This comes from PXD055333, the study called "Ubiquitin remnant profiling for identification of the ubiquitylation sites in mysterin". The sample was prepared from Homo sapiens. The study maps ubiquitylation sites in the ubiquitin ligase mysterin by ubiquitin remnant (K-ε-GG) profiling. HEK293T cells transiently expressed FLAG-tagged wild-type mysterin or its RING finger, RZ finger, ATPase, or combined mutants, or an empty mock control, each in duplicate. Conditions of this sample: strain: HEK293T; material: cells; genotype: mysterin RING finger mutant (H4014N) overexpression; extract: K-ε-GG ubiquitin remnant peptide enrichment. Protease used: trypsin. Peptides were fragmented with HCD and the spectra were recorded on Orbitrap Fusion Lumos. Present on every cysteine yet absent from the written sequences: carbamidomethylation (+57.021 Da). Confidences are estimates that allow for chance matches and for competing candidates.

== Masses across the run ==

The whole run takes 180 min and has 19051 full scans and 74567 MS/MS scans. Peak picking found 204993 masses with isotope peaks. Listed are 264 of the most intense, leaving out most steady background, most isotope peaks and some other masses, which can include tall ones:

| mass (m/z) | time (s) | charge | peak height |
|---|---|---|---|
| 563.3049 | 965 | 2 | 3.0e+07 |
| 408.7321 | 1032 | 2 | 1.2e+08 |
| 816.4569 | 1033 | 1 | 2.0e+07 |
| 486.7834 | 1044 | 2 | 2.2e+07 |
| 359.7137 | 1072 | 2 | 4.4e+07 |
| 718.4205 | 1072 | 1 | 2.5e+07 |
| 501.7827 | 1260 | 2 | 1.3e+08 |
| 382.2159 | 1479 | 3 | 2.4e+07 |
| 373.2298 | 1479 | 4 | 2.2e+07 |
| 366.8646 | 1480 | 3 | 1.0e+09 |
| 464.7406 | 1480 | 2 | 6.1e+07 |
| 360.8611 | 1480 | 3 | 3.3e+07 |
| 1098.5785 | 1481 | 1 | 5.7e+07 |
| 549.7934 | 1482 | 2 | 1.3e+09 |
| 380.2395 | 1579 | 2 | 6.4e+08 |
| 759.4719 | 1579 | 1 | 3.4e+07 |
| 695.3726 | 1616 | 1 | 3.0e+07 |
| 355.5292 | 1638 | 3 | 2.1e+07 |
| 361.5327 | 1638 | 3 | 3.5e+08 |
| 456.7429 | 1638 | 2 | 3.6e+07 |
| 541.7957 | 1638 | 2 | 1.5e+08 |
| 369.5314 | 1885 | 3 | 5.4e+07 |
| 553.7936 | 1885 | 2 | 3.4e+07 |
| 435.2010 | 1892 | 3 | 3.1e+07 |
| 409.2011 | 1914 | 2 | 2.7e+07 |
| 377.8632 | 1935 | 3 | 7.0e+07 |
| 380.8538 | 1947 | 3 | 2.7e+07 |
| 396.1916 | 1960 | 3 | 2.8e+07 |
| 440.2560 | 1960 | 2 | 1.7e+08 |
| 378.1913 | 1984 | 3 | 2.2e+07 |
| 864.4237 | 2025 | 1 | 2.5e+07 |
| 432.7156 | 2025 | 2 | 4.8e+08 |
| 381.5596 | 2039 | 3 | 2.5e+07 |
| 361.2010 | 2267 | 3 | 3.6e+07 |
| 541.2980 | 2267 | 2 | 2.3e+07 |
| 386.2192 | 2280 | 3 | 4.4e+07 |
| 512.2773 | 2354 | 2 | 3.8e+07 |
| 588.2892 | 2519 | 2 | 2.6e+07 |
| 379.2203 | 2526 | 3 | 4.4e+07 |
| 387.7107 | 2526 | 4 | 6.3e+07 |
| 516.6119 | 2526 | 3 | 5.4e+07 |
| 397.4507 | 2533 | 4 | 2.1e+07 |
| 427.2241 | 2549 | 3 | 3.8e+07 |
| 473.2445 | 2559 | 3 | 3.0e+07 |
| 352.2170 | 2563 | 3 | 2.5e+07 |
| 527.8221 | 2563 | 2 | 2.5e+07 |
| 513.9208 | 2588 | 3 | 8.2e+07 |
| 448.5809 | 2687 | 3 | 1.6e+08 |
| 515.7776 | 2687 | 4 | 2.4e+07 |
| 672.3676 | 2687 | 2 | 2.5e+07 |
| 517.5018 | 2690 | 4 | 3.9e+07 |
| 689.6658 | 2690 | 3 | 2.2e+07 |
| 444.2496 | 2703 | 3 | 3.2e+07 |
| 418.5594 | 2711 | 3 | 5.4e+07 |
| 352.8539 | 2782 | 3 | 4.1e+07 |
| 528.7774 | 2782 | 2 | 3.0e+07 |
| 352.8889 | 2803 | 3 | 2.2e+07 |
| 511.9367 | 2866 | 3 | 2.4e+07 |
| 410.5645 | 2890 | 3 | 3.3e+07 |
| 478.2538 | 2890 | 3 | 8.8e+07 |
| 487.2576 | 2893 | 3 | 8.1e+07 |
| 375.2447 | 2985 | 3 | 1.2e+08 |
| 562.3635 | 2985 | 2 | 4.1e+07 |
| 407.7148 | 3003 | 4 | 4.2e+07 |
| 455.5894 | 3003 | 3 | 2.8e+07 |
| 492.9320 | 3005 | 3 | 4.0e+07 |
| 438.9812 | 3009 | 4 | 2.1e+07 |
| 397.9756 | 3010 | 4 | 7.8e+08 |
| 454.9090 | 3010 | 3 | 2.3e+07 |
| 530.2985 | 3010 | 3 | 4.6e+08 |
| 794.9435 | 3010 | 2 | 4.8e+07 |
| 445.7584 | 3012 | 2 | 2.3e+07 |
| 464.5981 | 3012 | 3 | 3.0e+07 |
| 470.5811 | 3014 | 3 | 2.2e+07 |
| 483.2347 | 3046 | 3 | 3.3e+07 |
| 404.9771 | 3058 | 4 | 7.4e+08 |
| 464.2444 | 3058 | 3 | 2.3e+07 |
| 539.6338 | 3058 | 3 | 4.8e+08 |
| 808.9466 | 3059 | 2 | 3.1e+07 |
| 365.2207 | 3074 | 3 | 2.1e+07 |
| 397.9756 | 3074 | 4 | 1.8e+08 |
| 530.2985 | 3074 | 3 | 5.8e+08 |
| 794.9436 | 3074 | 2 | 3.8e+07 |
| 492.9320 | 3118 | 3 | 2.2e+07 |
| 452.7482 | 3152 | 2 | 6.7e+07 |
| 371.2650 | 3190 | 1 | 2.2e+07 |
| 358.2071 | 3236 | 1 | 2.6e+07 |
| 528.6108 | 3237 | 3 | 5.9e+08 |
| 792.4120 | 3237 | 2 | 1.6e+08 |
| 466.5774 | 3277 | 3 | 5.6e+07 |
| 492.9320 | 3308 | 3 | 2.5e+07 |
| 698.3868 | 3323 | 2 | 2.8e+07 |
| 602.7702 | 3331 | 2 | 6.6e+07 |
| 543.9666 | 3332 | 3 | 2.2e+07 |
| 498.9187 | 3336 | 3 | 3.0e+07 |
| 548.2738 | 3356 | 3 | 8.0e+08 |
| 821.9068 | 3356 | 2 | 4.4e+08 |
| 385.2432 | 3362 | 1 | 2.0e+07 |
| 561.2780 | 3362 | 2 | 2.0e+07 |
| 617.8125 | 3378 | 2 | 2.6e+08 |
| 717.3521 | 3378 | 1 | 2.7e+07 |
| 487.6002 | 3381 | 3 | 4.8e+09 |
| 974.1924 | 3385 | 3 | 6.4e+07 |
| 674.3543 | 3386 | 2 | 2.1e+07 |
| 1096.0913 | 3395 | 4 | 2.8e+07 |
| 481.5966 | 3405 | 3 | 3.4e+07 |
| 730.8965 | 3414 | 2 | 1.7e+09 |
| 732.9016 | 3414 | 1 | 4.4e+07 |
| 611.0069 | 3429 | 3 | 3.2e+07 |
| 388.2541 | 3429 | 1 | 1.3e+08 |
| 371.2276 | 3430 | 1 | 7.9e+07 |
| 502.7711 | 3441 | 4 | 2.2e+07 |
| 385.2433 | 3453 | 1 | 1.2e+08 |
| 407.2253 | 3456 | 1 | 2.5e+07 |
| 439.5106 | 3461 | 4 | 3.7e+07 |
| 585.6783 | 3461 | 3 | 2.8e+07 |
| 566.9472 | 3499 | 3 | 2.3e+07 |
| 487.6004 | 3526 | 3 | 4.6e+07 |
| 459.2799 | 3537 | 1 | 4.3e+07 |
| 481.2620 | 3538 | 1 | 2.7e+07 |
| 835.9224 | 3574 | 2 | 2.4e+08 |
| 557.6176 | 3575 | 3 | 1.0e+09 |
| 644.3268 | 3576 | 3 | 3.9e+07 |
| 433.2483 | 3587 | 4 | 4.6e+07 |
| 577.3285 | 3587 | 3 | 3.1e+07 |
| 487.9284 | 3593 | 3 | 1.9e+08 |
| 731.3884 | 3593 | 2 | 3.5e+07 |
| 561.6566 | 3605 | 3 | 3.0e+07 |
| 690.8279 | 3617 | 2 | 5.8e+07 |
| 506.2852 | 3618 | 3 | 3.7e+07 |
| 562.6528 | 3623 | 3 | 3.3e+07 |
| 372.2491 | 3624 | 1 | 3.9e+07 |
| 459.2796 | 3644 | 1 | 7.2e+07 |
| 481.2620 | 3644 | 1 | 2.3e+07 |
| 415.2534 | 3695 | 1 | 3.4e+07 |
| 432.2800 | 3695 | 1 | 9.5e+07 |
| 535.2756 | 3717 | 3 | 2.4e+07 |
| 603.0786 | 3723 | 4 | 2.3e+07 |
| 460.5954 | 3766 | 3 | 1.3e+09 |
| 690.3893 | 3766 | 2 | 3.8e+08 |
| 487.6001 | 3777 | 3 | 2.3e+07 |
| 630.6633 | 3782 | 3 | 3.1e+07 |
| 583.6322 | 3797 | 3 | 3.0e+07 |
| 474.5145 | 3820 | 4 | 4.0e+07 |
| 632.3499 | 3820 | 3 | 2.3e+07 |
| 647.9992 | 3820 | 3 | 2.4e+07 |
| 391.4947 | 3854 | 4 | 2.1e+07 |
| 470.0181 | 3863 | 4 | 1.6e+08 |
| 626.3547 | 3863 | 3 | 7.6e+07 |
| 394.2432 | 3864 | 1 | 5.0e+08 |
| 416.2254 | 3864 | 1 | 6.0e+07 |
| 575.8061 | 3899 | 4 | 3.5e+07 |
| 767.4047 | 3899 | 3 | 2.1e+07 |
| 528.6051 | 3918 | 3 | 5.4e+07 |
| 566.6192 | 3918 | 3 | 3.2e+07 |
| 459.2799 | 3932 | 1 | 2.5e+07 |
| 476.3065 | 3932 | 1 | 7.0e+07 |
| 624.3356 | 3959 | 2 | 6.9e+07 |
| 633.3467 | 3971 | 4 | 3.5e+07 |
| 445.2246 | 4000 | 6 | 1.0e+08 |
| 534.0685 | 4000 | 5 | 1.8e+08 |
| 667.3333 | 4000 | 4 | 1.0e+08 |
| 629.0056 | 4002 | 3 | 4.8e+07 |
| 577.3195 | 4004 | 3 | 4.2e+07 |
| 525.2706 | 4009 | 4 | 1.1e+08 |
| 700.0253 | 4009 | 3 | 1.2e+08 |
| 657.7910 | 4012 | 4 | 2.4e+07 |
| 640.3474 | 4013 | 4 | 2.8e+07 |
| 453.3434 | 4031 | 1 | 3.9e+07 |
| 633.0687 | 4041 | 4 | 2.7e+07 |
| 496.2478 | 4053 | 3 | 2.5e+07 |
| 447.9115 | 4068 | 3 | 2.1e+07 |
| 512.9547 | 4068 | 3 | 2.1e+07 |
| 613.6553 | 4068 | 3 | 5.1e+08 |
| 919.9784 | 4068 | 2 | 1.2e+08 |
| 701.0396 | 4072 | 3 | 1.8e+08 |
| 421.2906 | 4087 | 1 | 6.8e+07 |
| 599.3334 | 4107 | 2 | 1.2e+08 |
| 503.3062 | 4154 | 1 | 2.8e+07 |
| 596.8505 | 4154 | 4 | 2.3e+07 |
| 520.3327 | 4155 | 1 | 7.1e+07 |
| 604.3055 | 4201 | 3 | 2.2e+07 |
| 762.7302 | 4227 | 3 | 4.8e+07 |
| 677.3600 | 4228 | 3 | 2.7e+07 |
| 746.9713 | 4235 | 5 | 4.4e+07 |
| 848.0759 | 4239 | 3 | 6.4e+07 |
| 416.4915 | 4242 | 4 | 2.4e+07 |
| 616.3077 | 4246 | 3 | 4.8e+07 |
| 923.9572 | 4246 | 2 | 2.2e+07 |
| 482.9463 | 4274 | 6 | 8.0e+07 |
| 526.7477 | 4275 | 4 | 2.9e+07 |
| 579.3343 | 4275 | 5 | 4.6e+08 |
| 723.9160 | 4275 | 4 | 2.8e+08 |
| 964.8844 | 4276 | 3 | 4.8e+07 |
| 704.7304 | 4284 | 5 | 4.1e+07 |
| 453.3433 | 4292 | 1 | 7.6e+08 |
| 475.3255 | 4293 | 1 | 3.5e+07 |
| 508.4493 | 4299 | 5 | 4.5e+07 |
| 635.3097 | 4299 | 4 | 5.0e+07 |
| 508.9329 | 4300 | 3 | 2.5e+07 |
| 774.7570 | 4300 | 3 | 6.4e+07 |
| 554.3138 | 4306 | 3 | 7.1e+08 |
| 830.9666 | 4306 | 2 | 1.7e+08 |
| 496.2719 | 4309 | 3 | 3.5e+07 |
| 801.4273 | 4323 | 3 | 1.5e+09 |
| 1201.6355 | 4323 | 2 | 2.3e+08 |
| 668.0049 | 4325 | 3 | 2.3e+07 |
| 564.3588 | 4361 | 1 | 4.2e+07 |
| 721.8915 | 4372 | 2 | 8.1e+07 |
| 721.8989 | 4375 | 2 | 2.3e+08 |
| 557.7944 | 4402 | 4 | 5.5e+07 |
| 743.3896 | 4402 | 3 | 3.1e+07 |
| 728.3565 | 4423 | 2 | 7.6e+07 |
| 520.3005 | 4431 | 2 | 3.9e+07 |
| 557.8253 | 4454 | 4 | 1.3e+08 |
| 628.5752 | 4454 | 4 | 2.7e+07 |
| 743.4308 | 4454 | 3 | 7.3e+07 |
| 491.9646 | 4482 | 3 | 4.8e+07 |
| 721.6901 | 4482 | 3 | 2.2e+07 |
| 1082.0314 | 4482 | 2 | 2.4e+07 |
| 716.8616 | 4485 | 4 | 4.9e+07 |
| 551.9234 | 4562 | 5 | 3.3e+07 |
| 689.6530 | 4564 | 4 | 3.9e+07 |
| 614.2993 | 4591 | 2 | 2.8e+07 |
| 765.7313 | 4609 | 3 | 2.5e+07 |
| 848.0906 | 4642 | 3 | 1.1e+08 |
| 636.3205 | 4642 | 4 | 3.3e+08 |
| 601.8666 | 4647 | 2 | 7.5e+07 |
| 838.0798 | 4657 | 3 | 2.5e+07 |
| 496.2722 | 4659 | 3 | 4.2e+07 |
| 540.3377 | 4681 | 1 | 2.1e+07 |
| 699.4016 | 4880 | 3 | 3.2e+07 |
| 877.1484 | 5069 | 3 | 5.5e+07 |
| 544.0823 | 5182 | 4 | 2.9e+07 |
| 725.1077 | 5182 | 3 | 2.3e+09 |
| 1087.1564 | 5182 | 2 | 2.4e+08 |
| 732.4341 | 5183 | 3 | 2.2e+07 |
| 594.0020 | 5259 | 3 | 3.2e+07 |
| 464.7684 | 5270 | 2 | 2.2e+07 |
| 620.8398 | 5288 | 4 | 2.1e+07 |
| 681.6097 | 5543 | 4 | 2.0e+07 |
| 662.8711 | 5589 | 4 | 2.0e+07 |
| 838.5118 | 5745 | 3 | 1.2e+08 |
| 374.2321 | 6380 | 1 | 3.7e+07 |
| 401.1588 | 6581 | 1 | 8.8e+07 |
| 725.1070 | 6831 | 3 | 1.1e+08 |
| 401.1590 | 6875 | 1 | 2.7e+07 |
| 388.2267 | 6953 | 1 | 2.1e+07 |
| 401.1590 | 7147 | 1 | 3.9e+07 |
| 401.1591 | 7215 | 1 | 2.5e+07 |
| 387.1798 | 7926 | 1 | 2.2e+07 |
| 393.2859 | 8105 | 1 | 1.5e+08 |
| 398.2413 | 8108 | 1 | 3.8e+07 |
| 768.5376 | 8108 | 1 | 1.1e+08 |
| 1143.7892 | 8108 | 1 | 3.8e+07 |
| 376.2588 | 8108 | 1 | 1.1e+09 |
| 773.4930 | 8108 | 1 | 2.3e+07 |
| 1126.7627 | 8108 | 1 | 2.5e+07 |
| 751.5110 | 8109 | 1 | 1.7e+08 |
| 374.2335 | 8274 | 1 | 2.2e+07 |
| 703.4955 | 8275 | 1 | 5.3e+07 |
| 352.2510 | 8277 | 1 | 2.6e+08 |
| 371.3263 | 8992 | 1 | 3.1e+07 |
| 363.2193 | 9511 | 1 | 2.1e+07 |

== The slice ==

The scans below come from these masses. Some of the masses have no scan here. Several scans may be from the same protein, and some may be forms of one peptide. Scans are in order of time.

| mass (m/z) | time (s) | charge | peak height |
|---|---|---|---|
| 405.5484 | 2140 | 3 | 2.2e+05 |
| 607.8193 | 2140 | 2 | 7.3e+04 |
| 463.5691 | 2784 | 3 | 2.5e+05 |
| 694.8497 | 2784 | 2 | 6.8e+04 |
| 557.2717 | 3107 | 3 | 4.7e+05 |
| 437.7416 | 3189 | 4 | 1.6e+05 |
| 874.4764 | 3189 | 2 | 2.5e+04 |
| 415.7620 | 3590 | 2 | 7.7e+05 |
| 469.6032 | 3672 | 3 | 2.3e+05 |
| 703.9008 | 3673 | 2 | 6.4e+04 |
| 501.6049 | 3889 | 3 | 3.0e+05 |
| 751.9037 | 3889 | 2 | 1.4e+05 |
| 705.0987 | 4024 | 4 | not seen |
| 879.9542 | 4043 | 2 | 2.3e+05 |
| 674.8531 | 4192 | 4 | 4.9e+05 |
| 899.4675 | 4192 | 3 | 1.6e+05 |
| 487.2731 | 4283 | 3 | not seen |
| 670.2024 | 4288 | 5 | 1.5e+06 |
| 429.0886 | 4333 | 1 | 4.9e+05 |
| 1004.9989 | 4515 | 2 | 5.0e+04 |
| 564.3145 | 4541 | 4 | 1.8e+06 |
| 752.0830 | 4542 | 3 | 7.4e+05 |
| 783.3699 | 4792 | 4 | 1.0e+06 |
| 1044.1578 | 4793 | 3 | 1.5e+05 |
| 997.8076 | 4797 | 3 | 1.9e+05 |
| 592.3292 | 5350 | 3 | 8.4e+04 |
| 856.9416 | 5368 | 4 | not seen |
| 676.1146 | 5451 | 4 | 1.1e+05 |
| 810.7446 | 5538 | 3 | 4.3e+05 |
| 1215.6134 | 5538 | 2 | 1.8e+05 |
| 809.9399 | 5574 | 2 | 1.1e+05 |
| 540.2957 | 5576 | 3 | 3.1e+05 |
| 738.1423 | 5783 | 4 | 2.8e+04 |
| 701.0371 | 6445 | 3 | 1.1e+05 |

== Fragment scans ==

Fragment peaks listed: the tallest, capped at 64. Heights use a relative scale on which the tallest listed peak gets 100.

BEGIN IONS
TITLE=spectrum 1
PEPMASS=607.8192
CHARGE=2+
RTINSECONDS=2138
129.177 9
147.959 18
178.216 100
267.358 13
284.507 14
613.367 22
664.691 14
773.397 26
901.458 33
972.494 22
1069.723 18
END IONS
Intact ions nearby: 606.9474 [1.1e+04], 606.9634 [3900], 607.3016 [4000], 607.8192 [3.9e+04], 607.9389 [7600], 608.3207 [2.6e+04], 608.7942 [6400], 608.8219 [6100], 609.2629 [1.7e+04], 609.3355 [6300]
Possible identities:
#1 K(gg)AQCPIVER (0.99)
Assigned peaks: 613.367 -> y5; 773.397 -> y6; 901.458 -> y7; 972.494 -> y8

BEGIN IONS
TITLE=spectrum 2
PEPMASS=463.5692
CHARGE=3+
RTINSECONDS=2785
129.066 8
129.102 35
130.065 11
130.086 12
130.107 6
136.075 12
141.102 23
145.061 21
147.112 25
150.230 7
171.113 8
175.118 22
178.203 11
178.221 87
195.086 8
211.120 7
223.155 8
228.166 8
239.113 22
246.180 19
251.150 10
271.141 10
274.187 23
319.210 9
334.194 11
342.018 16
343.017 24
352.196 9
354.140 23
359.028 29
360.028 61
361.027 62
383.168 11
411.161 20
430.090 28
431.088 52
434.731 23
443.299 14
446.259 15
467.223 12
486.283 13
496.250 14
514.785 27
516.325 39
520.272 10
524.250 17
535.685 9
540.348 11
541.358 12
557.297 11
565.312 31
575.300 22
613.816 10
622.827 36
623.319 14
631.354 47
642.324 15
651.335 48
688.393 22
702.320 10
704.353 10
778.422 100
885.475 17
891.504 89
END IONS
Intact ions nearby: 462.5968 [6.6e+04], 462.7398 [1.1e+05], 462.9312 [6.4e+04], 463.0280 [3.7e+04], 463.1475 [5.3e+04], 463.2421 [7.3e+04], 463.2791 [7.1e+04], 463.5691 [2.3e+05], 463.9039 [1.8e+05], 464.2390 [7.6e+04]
Possible identities:
#1 SGDTHLFDK(gg)VR (0.99)
Assigned peaks: 175.118 -> y1; 274.187 -> y2; 516.325 -> y3; 631.354 -> y4; 778.422 -> y5; 891.504 -> y6; 446.259 -> y6(2+); 514.785 -> y7(2+); 565.312 -> y8(2+); 622.827 -> y9(2+); 651.335 -> y10(2+); 145.061 -> b2; 613.816 -> y9-18(2+); 642.324 -> y10-18(2+); 352.196 -> internal-THL; 354.140 -> internal-DTH; 411.161 -> internal-GDTH; 467.223 -> internal-DTHL

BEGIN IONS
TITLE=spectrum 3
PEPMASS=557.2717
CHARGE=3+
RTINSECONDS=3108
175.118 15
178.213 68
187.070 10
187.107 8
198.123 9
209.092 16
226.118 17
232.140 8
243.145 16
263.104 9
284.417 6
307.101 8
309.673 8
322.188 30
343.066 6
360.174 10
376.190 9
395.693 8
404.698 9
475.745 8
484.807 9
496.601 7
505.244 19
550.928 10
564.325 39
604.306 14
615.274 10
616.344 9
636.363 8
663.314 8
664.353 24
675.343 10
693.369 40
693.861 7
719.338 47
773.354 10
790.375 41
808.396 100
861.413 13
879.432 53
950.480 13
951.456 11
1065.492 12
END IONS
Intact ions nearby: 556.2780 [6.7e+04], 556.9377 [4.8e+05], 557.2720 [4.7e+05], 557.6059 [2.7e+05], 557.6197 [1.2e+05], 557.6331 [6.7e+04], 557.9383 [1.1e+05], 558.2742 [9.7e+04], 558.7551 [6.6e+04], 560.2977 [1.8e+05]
Possible identities:
#1 RKM(ox)SEASM(ox)IVSGADR (0.90)
Assigned peaks: 175.118 -> y1; 505.244 -> y5; 604.306 -> y6; 951.456 -> y9; 719.338 -> b6; 360.174 -> b6(2+)

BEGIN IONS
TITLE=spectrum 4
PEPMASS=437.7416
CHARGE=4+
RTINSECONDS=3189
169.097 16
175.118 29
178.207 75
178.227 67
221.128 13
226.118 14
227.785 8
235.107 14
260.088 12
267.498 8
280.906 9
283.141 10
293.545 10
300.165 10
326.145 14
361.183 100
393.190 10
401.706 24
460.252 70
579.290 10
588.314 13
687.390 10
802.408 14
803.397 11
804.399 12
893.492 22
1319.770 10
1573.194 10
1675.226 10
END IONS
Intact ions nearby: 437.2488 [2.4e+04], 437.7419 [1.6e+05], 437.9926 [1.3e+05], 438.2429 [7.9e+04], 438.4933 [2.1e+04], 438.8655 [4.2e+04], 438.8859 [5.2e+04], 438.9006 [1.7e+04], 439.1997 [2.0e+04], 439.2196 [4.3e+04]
Possible identities:
#1 HSK(gg)LLAEPAGGLVGER (0.90)
Assigned peaks: 175.118 -> y1; 361.183 -> y3; 460.252 -> y4; 687.390 -> y7; 893.492 -> b7; 588.314 -> b11(2+); 226.118 -> internal-PAG; 283.141 -> internal-PAGG

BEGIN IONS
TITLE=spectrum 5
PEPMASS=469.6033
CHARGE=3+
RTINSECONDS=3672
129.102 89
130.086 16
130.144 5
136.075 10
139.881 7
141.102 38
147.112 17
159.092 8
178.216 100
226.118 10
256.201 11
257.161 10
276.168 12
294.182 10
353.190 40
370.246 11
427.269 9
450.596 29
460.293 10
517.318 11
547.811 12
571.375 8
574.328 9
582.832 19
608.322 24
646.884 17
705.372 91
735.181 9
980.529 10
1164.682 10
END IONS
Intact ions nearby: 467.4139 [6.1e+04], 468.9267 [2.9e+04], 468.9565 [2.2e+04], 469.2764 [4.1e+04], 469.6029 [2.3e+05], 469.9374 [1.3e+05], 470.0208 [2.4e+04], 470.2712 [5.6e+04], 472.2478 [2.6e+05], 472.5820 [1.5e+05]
Possible identities:
#1 K(gg)ALFKPGAWFK (0.85)
#2 KALFK(gg)PGAWFK (0.10)
The fragments leave the site open.
Assigned peaks for the first candidate: 147.112 -> y1; 294.182 -> y2; 608.322 -> y5; 705.372 -> y6; 353.190 -> y6(2+); 980.529 -> y8; 582.832 -> y10(2+); 427.269 -> b3; 574.328 -> b4; 129.102 -> y1-18; 130.086 -> y1-17; 276.168 -> y2-18; 226.118 -> internal-PGA; 460.293 -> internal-ALFK; 159.092 -> W immonium

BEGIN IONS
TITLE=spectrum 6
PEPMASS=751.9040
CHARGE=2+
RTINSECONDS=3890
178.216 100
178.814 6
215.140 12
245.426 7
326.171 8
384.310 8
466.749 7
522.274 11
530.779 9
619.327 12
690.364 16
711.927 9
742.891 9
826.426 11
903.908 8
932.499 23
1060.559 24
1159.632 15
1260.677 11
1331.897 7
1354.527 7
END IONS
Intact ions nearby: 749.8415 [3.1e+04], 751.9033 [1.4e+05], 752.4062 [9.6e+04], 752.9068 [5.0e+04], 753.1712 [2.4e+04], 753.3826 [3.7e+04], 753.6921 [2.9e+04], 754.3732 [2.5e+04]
Possible identities:
#1 ELTVQK(gg)AEALMR (0.99)
Assigned peaks: 619.327 -> y5; 690.364 -> y6; 932.499 -> y7; 466.749 -> y7(2+); 1060.559 -> y8; 530.779 -> y8(2+); 1159.632 -> y9; 1260.677 -> y10; 522.274 -> y8-17(2+); 326.171 -> b3-18; 215.140 -> a2; 742.891 -> p-18(2+)

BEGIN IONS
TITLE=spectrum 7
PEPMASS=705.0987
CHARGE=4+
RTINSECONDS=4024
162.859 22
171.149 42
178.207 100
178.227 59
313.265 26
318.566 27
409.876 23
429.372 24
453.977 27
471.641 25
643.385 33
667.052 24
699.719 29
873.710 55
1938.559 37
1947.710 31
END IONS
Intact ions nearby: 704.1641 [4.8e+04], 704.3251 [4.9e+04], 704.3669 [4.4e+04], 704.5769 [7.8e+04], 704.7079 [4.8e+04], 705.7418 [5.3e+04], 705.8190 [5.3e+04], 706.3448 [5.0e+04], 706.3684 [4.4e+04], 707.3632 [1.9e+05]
Possible identities: not identified

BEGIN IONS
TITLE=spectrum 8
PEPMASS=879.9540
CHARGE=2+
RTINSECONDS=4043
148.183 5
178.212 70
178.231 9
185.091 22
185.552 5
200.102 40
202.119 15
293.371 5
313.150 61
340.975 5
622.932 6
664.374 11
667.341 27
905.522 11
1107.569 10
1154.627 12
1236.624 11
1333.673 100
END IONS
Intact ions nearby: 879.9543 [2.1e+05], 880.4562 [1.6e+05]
Possible identities:
#1 (ac)-AAQIPESDQIK(gg)QFK (0.95)
Assigned peaks: 664.374 -> y4; 905.522 -> y6; 1107.569 -> y8; 1236.624 -> y9; 1333.673 -> y10; 667.341 -> y10(2+); 185.091 -> b2; 313.150 -> b3; 200.102 -> internal-AQ

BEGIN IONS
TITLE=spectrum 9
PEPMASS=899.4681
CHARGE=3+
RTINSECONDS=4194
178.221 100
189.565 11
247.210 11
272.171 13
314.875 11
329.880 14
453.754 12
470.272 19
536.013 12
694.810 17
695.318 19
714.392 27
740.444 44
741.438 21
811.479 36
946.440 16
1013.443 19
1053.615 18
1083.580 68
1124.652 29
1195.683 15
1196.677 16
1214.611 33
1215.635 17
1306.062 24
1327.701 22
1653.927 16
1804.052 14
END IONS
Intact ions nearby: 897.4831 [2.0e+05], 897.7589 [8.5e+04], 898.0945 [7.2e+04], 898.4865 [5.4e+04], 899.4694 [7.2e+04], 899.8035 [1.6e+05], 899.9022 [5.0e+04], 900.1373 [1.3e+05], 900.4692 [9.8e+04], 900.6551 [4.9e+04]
Possible identities:
#1 FQEYHIQQNEALAAK(gg)AGLLGQPR (0.90)
Assigned peaks: 272.171 -> y2; 740.444 -> y7; 811.479 -> y8; 1053.615 -> y9; 1124.652 -> y10; 1195.683 -> y11; 946.440 -> b7; 694.810 -> b11(2+); 1196.677 -> y11 iso1

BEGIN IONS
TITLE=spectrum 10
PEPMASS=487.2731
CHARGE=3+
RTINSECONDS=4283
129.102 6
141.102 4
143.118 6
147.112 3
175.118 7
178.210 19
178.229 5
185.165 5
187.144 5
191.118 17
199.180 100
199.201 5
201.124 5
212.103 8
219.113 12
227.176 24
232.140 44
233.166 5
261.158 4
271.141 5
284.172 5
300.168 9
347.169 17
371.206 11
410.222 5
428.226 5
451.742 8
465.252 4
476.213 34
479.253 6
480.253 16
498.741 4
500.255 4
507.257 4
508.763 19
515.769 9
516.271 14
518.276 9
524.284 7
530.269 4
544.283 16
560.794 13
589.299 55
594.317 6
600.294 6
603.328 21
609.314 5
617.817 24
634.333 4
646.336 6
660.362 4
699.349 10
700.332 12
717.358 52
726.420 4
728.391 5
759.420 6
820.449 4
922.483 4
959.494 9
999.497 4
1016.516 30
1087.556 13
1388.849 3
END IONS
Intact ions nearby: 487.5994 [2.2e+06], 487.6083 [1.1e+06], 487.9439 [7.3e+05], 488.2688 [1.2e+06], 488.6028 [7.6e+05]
Possible identities:
#1 KM(ox)DKTIPEGRIR (0.30)
Assigned peaks: 175.118 -> y1; 959.494 -> b8; 480.253 -> b8(2+); 1016.516 -> b9; 508.763 -> b9(2+); 999.497 -> b9-17; 500.255 -> b9-17(2+)

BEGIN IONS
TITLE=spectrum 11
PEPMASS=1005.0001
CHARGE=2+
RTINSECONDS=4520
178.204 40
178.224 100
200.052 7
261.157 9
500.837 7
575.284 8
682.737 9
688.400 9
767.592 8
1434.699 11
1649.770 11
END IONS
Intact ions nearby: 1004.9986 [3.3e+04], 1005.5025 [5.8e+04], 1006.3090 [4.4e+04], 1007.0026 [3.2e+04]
Possible identities:
#1 LFVSGACDASAK(gg)LWDVR (0.60)
Assigned peaks: 575.284 -> y4; 1649.770 -> y14; 261.157 -> b2; 1434.699 -> b13

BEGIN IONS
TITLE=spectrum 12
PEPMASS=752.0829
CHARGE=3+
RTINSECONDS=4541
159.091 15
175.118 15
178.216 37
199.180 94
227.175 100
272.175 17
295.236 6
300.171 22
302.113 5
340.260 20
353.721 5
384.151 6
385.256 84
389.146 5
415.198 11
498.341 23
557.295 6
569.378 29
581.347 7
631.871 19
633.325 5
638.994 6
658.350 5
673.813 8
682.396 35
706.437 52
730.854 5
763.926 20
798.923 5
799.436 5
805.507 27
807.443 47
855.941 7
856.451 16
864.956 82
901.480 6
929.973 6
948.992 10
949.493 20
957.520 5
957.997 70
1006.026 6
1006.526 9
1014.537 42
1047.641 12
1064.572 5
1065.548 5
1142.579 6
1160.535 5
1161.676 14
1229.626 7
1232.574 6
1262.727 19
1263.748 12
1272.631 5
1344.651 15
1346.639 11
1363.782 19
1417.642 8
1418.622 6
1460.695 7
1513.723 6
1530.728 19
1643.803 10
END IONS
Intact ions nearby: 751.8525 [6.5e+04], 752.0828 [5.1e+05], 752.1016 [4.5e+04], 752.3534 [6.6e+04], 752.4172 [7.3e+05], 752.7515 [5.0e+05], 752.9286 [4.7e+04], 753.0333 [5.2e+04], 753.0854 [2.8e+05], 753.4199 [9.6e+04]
Possible identities:
#1 LIIWDSYTTNK(gg)VHAIPLR (0.99)
Assigned peaks: 175.118 -> y1; 385.256 -> y3; 498.341 -> y4; 569.378 -> y5; 706.437 -> y6; 353.721 -> y6(2+); 805.507 -> y7; 1047.641 -> y8; 581.347 -> y9(2+); 1262.727 -> y10; 631.871 -> y10(2+); 1363.782 -> y11; 682.396 -> y11(2+); 763.926 -> y12(2+); 807.443 -> y13(2+); 864.956 -> y14(2+); 957.997 -> y15(2+); 1014.537 -> y16(2+); 227.175 -> b2; 340.260 -> b3; 798.923 -> y13-17(2+); 856.451 -> y14-17(2+); 948.992 -> y15-18(2+); 1006.026 -> y16-17(2+); 199.180 -> a2; 272.175 -> internal-IW-28; 300.171 -> internal-IW; 302.113 -> internal-WD; 389.146 -> internal-WDS; 415.198 -> internal-IWD; 159.091 -> W immonium; 949.493 -> y15-18(2+) iso1; 1006.526 -> y16-17(2+) iso1

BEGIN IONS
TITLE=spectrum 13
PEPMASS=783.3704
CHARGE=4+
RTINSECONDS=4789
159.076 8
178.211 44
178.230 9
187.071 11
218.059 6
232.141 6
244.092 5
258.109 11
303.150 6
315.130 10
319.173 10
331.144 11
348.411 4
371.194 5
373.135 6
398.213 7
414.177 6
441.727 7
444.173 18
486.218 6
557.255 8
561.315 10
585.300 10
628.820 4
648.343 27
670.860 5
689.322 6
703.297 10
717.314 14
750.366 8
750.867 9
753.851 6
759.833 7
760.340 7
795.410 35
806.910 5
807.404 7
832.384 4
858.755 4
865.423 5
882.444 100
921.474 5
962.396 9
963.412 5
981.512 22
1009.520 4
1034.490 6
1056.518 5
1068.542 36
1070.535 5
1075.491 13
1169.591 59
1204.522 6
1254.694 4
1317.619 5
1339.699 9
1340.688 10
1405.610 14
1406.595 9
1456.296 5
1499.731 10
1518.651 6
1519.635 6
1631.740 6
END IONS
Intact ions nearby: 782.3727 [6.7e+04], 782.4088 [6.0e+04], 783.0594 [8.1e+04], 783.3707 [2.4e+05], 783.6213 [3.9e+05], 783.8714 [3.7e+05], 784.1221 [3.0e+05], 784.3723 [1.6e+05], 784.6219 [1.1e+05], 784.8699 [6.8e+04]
Possible identities:
#1 ADQELMTYSHDNIICGITSVSFSK(gg)SGR (0.99)
Assigned peaks: 232.141 -> y2; 319.173 -> y3; 561.315 -> y4; 648.343 -> y5; 795.410 -> y6; 398.213 -> y6(2+); 882.444 -> y7; 441.727 -> y7(2+); 981.512 -> y8; 1068.542 -> y9; 1169.591 -> y10; 585.300 -> y10(2+); 1339.699 -> y12; 1499.731 -> y13; 750.366 -> y13(2+); 806.910 -> y14(2+); 187.071 -> b2; 315.130 -> b3; 444.173 -> b4; 557.255 -> b5; 703.297 -> b12(2+); 1518.651 -> b13; 759.833 -> b13(2+); 1631.740 -> b14; 1075.491 -> b19(2+); 865.423 -> y7-17; 159.076 -> a2; 218.059 -> internal-CG; 244.092 -> internal-DQ; 258.109 -> internal-QE; 331.144 -> internal-ICG; 371.194 -> internal-QEL; 373.135 -> internal-DQE; 486.218 -> internal-DQEL; 750.867 -> y13(2+) iso1; 760.340 -> b13(2+) iso1; 807.404 -> y14(2+) iso1

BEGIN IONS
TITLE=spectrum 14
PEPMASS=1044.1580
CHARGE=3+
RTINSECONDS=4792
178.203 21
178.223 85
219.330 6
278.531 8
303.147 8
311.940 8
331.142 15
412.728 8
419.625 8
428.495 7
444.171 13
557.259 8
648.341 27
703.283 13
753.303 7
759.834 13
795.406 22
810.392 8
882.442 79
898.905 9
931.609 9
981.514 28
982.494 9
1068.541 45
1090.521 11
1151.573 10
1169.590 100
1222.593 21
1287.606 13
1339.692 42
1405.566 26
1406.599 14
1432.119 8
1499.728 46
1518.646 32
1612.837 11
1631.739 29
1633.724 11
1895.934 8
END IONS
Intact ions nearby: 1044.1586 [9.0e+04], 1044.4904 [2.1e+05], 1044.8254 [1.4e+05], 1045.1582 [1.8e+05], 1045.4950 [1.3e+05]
The same neutral mass as scan 13, at another charge and at about the same time. Recurring here: scan 13's y5, y6, y7, y8, y9, y10, y12 and y13.
Possible identities:
#1 ADQELMTYSHDNIICGITSVSFSK(gg)SGR (0.90)
Assigned peaks: 648.341 -> y5; 795.406 -> y6; 882.442 -> y7; 981.514 -> y8; 1068.541 -> y9; 1169.590 -> y10; 1339.692 -> y12; 1499.728 -> y13; 1287.606 -> y22(2+); 444.171 -> b4; 557.259 -> b5; 1405.566 -> b12; 703.283 -> b12(2+); 1518.646 -> b13; 759.834 -> b13(2+); 1631.739 -> b14; 1151.573 -> y10-18; 331.142 -> internal-ICG

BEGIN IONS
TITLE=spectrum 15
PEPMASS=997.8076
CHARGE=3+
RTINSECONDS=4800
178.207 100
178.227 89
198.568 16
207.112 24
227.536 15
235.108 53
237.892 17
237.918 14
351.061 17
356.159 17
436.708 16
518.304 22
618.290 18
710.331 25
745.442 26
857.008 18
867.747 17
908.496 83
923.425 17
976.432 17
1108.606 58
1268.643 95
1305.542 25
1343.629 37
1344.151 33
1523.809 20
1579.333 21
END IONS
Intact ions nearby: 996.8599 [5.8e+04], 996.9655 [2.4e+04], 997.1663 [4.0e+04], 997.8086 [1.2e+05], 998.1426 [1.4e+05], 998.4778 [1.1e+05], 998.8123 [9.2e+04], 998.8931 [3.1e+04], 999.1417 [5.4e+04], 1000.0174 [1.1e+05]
Possible identities:
#1 AYAPSGNYVACGGLDNICSIYNLK(gg)TR (0.90)
Assigned peaks: 518.304 -> y3; 908.496 -> y6; 1108.606 -> y8; 1268.643 -> y9; 1343.629 -> y23(2+); 235.108 -> b2; 923.425 -> b9; 207.112 -> a2; 356.159 -> internal-PSGN; 618.290 -> internal-PSGNYV

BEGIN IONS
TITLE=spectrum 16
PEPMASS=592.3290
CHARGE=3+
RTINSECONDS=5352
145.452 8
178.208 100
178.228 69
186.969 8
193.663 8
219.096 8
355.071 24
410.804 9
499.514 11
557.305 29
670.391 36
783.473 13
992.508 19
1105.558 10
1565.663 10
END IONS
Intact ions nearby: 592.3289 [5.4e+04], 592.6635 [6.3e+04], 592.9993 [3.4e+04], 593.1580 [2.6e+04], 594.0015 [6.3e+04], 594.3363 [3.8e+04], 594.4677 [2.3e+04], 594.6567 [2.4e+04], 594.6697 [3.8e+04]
Possible identities:
#1 RTLADIIMEK(gg)LTEK (0.50)
#2 RTLADIIMEKLTEK(gg) (0.10)
The fragments leave the site open.
Assigned peaks for the first candidate: 992.508 -> y7; 557.305 -> b5; 670.391 -> b6; 783.473 -> b7

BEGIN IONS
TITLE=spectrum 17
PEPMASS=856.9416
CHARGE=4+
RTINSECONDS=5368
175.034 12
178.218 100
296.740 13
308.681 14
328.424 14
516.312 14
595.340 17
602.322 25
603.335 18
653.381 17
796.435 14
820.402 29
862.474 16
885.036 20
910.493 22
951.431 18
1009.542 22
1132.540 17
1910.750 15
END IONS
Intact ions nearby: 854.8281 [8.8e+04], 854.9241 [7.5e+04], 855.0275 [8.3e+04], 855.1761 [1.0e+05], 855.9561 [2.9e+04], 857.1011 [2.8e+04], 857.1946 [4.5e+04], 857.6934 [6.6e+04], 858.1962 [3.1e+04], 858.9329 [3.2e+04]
Possible identities:
#1 LLDKDPDLPVVVVANK(gg)QDLSEAMSMGELQR (0.55)
Assigned peaks: 602.322 -> y5; 820.402 -> y7; 951.431 -> y8; 910.493 -> b8; 603.335 -> b11(2+)

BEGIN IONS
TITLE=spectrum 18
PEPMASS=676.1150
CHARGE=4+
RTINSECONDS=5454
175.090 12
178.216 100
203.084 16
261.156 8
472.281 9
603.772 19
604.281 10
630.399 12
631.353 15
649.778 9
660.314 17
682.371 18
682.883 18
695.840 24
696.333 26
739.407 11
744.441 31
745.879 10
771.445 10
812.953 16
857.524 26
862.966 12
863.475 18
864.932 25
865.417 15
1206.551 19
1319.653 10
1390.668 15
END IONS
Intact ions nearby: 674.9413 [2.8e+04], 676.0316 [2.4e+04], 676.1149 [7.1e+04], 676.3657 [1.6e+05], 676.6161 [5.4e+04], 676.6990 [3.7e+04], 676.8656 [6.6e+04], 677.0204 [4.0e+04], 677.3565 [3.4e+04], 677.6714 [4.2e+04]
Possible identities:
#1 NLKFQLLVQQVALGTMMHCQTLK (0.90)
Assigned peaks: 1206.551 -> y10; 603.772 -> y10(2+); 1319.653 -> y11; 660.314 -> y11(2+); 1390.668 -> y12; 695.840 -> y12(2+); 631.353 -> b5; 744.441 -> b6; 857.524 -> b7; 472.281 -> y4-17; 864.932 -> y15-17(2+)

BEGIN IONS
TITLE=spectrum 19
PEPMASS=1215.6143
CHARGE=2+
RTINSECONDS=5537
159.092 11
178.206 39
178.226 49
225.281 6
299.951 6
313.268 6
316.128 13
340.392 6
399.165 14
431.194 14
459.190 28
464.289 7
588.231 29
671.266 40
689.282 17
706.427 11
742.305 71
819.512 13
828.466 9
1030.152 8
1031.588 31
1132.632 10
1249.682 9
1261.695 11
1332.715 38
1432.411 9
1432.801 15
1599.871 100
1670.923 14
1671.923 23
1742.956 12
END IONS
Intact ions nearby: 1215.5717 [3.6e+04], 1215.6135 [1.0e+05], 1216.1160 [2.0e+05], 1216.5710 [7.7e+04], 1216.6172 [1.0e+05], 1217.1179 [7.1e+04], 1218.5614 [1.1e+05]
Possible identities:
#1 (ac)-TEWETAAPAVAETPDIK(gg)LFGK (0.98)
Assigned peaks: 464.289 -> y4; 706.427 -> y5; 819.512 -> y6; 1031.588 -> y8; 1132.632 -> y9; 1261.695 -> y10; 1332.715 -> y11; 1599.871 -> y14; 1670.923 -> y15; 459.190 -> b3; 588.231 -> b4; 689.282 -> b5; 671.266 -> b5-18; 742.305 -> b6-18; 431.194 -> a3; 316.128 -> internal-EW; 828.466 -> internal-PDIK(gg)LF; 159.092 -> W immonium; 1671.923 -> y15 iso1

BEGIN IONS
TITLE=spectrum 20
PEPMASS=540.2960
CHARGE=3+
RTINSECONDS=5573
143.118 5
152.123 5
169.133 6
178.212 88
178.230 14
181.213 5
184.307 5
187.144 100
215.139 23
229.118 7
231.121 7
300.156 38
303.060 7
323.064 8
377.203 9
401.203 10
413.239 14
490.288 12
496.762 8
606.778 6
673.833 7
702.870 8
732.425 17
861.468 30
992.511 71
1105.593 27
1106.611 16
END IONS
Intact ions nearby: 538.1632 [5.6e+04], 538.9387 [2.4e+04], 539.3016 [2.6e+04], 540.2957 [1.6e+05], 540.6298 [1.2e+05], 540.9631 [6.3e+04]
Possible identities:
#1 TLADIIMEK(gg)LTEK (0.99)
Assigned peaks: 377.203 -> y3; 490.288 -> y4; 732.425 -> y5; 861.468 -> y6; 992.511 -> y7; 496.762 -> y7(2+); 1105.593 -> y8; 702.870 -> y11(2+); 215.139 -> b2; 401.203 -> b4; 187.144 -> a2; 229.118 -> internal-DI; 300.156 -> internal-LAD; 413.239 -> internal-LADI

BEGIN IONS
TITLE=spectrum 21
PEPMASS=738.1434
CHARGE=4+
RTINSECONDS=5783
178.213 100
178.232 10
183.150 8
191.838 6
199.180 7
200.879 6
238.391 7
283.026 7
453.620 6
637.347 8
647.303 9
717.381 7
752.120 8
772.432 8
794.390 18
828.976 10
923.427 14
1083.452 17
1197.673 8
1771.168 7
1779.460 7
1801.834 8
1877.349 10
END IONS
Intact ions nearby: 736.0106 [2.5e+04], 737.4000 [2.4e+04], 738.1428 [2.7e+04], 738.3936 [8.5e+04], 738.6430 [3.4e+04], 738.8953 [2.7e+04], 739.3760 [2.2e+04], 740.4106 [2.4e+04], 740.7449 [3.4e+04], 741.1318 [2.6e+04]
Possible identities:
#1 ALFK(gg)PGAWFKGILIPLCESGTCTLR (0.35)
#2 ALFKPGAWFK(gg)GILIPLCESGTCTLR (0.25)
The fragments leave the site open.
Assigned peaks for the first candidate: 794.390 -> y7; 923.427 -> y8; 1083.452 -> y9; 647.303 -> y11(2+); 772.432 -> b13(2+); 828.976 -> b14(2+)

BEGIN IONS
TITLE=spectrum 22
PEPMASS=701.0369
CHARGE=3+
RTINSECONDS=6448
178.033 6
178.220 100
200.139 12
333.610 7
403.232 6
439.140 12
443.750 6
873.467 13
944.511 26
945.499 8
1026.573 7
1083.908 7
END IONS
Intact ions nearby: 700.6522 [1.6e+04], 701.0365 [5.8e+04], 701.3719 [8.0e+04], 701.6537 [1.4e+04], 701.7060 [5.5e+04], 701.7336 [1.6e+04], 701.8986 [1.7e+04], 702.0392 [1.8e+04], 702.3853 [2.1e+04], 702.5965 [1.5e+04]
Possible identities:
#1 NIK(gg)TIAECLADELINAAK (0.60)
Assigned peaks: 403.232 -> y4; 873.467 -> y8; 944.511 -> y9; 200.139 -> a2

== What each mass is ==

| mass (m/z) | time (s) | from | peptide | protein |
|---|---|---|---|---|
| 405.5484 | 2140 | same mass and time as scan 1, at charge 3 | K(gg)AQCPIVER | RPS5 |
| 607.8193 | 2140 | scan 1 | K(gg)AQCPIVER | RPS5 |
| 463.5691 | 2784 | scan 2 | SGDTHLFDK(gg)VR | MTMR14 |
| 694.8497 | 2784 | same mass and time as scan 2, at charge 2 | SGDTHLFDK(gg)VR | MTMR14 |
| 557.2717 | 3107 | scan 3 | RKM(ox)SEASM(ox)IVSGADR | SYCP2 |
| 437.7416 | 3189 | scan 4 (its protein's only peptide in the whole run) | HSK(gg)LLAEPAGGLVGER | ITPK1 (rests on one peptide) |
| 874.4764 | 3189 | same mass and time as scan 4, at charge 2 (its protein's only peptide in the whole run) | HSK(gg)LLAEPAGGLVGER | ITPK1 (rests on one peptide) |
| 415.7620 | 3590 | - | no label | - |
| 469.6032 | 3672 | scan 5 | K(gg)ALFKPGAWFK (site uncertain) | BYSL |
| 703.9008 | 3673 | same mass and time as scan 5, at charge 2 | K(gg)ALFKPGAWFK (site uncertain) | BYSL |
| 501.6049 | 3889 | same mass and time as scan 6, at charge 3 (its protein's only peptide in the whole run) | ELTVQK(gg)AEALMR | CHLSN (rests on one peptide) |
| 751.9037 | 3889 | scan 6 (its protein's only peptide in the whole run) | ELTVQK(gg)AEALMR | CHLSN (rests on one peptide) |
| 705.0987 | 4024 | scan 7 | no label | - |
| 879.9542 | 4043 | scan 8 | (ac)-AAQIPESDQIK(gg)QFK | TIMM9 |
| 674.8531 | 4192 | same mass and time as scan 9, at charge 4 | FQEYHIQQNEALAAK(gg)AGLLGQPR | TIMM9 |
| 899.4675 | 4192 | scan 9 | FQEYHIQQNEALAAK(gg)AGLLGQPR | TIMM9 |
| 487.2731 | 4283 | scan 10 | KM(ox)DKTIPEGRIR (only a guess) | SYCP2, if the peptide is right |
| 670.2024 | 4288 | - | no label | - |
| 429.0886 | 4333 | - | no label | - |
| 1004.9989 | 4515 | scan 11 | LFVSGACDASAK(gg)LWDVR (uncertain) | GNB1, if the peptide is right |
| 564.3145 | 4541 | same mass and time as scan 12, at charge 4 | LIIWDSYTTNK(gg)VHAIPLR | GNB1 (or a close relative) |
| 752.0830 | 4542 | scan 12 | LIIWDSYTTNK(gg)VHAIPLR | GNB1 (or a close relative) |
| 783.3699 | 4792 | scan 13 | ADQELMTYSHDNIICGITSVSFSK(gg)SGR | GNB1 |
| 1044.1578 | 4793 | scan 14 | ADQELMTYSHDNIICGITSVSFSK(gg)SGR | GNB1 |
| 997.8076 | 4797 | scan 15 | AYAPSGNYVACGGLDNICSIYNLK(gg)TR | GNB1 (or a close relative) |
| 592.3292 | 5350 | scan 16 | RTLADIIMEK(gg)LTEK (only a guess) | BYSL, if the peptide is right |
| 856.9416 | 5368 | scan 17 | LLDKDPDLPVVVVANK(gg)QDLSEAMSMGELQR (uncertain) | ARL10, if the peptide is right |
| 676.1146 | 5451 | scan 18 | NLKFQLLVQQVALGTMMHCQTLK | TSFM |
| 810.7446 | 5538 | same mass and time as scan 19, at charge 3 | (ac)-TEWETAAPAVAETPDIK(gg)LFGK | RPS5 |
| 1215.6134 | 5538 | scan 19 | (ac)-TEWETAAPAVAETPDIK(gg)LFGK | RPS5 |
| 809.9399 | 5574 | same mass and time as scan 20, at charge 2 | TLADIIMEK(gg)LTEK | BYSL |
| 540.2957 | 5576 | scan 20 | TLADIIMEK(gg)LTEK | BYSL |
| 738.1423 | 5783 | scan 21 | ALFK(gg)PGAWFKGILIPLCESGTCTLR (only a guess) | BYSL, if the peptide is right |
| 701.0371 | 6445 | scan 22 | NIK(gg)TIAECLADELINAAK (uncertain) | RPS5, if the peptide is right |

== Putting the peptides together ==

- Scans 1 and 19: 2 peptides of Small ribosomal subunit protein uS7 (RPS5, P46782). These scans cover residues 2-22 and 63-71 of its 204 residues. Scan 22 may belong here too.
- Scans 5 and 20: 2 peptides of Bystin (BYSL, Q13895). These scans cover residues 146-158 and 278-288 of its 437 residues. Scans 16 and 21 may belong here too.
- Scans 8 and 9: 2 peptides of Mitochondrial import inner membrane translocase subunit Tim9 (TIMM9, Q9Y5J7). These scans cover residues 2-15 and 67-89 of its 89 residues.
- Scans 12, 13, 14 and 15: 3 peptides of Guanine nucleotide-binding protein G(I)/G(S)/G(T) subunit beta-1 (GNB1, P62873). These scans cover residues 79-96, 104-129 and 257-283 of its 340 residues. 2 of the peptides could also come from a close relative. Scan 11 may belong here too.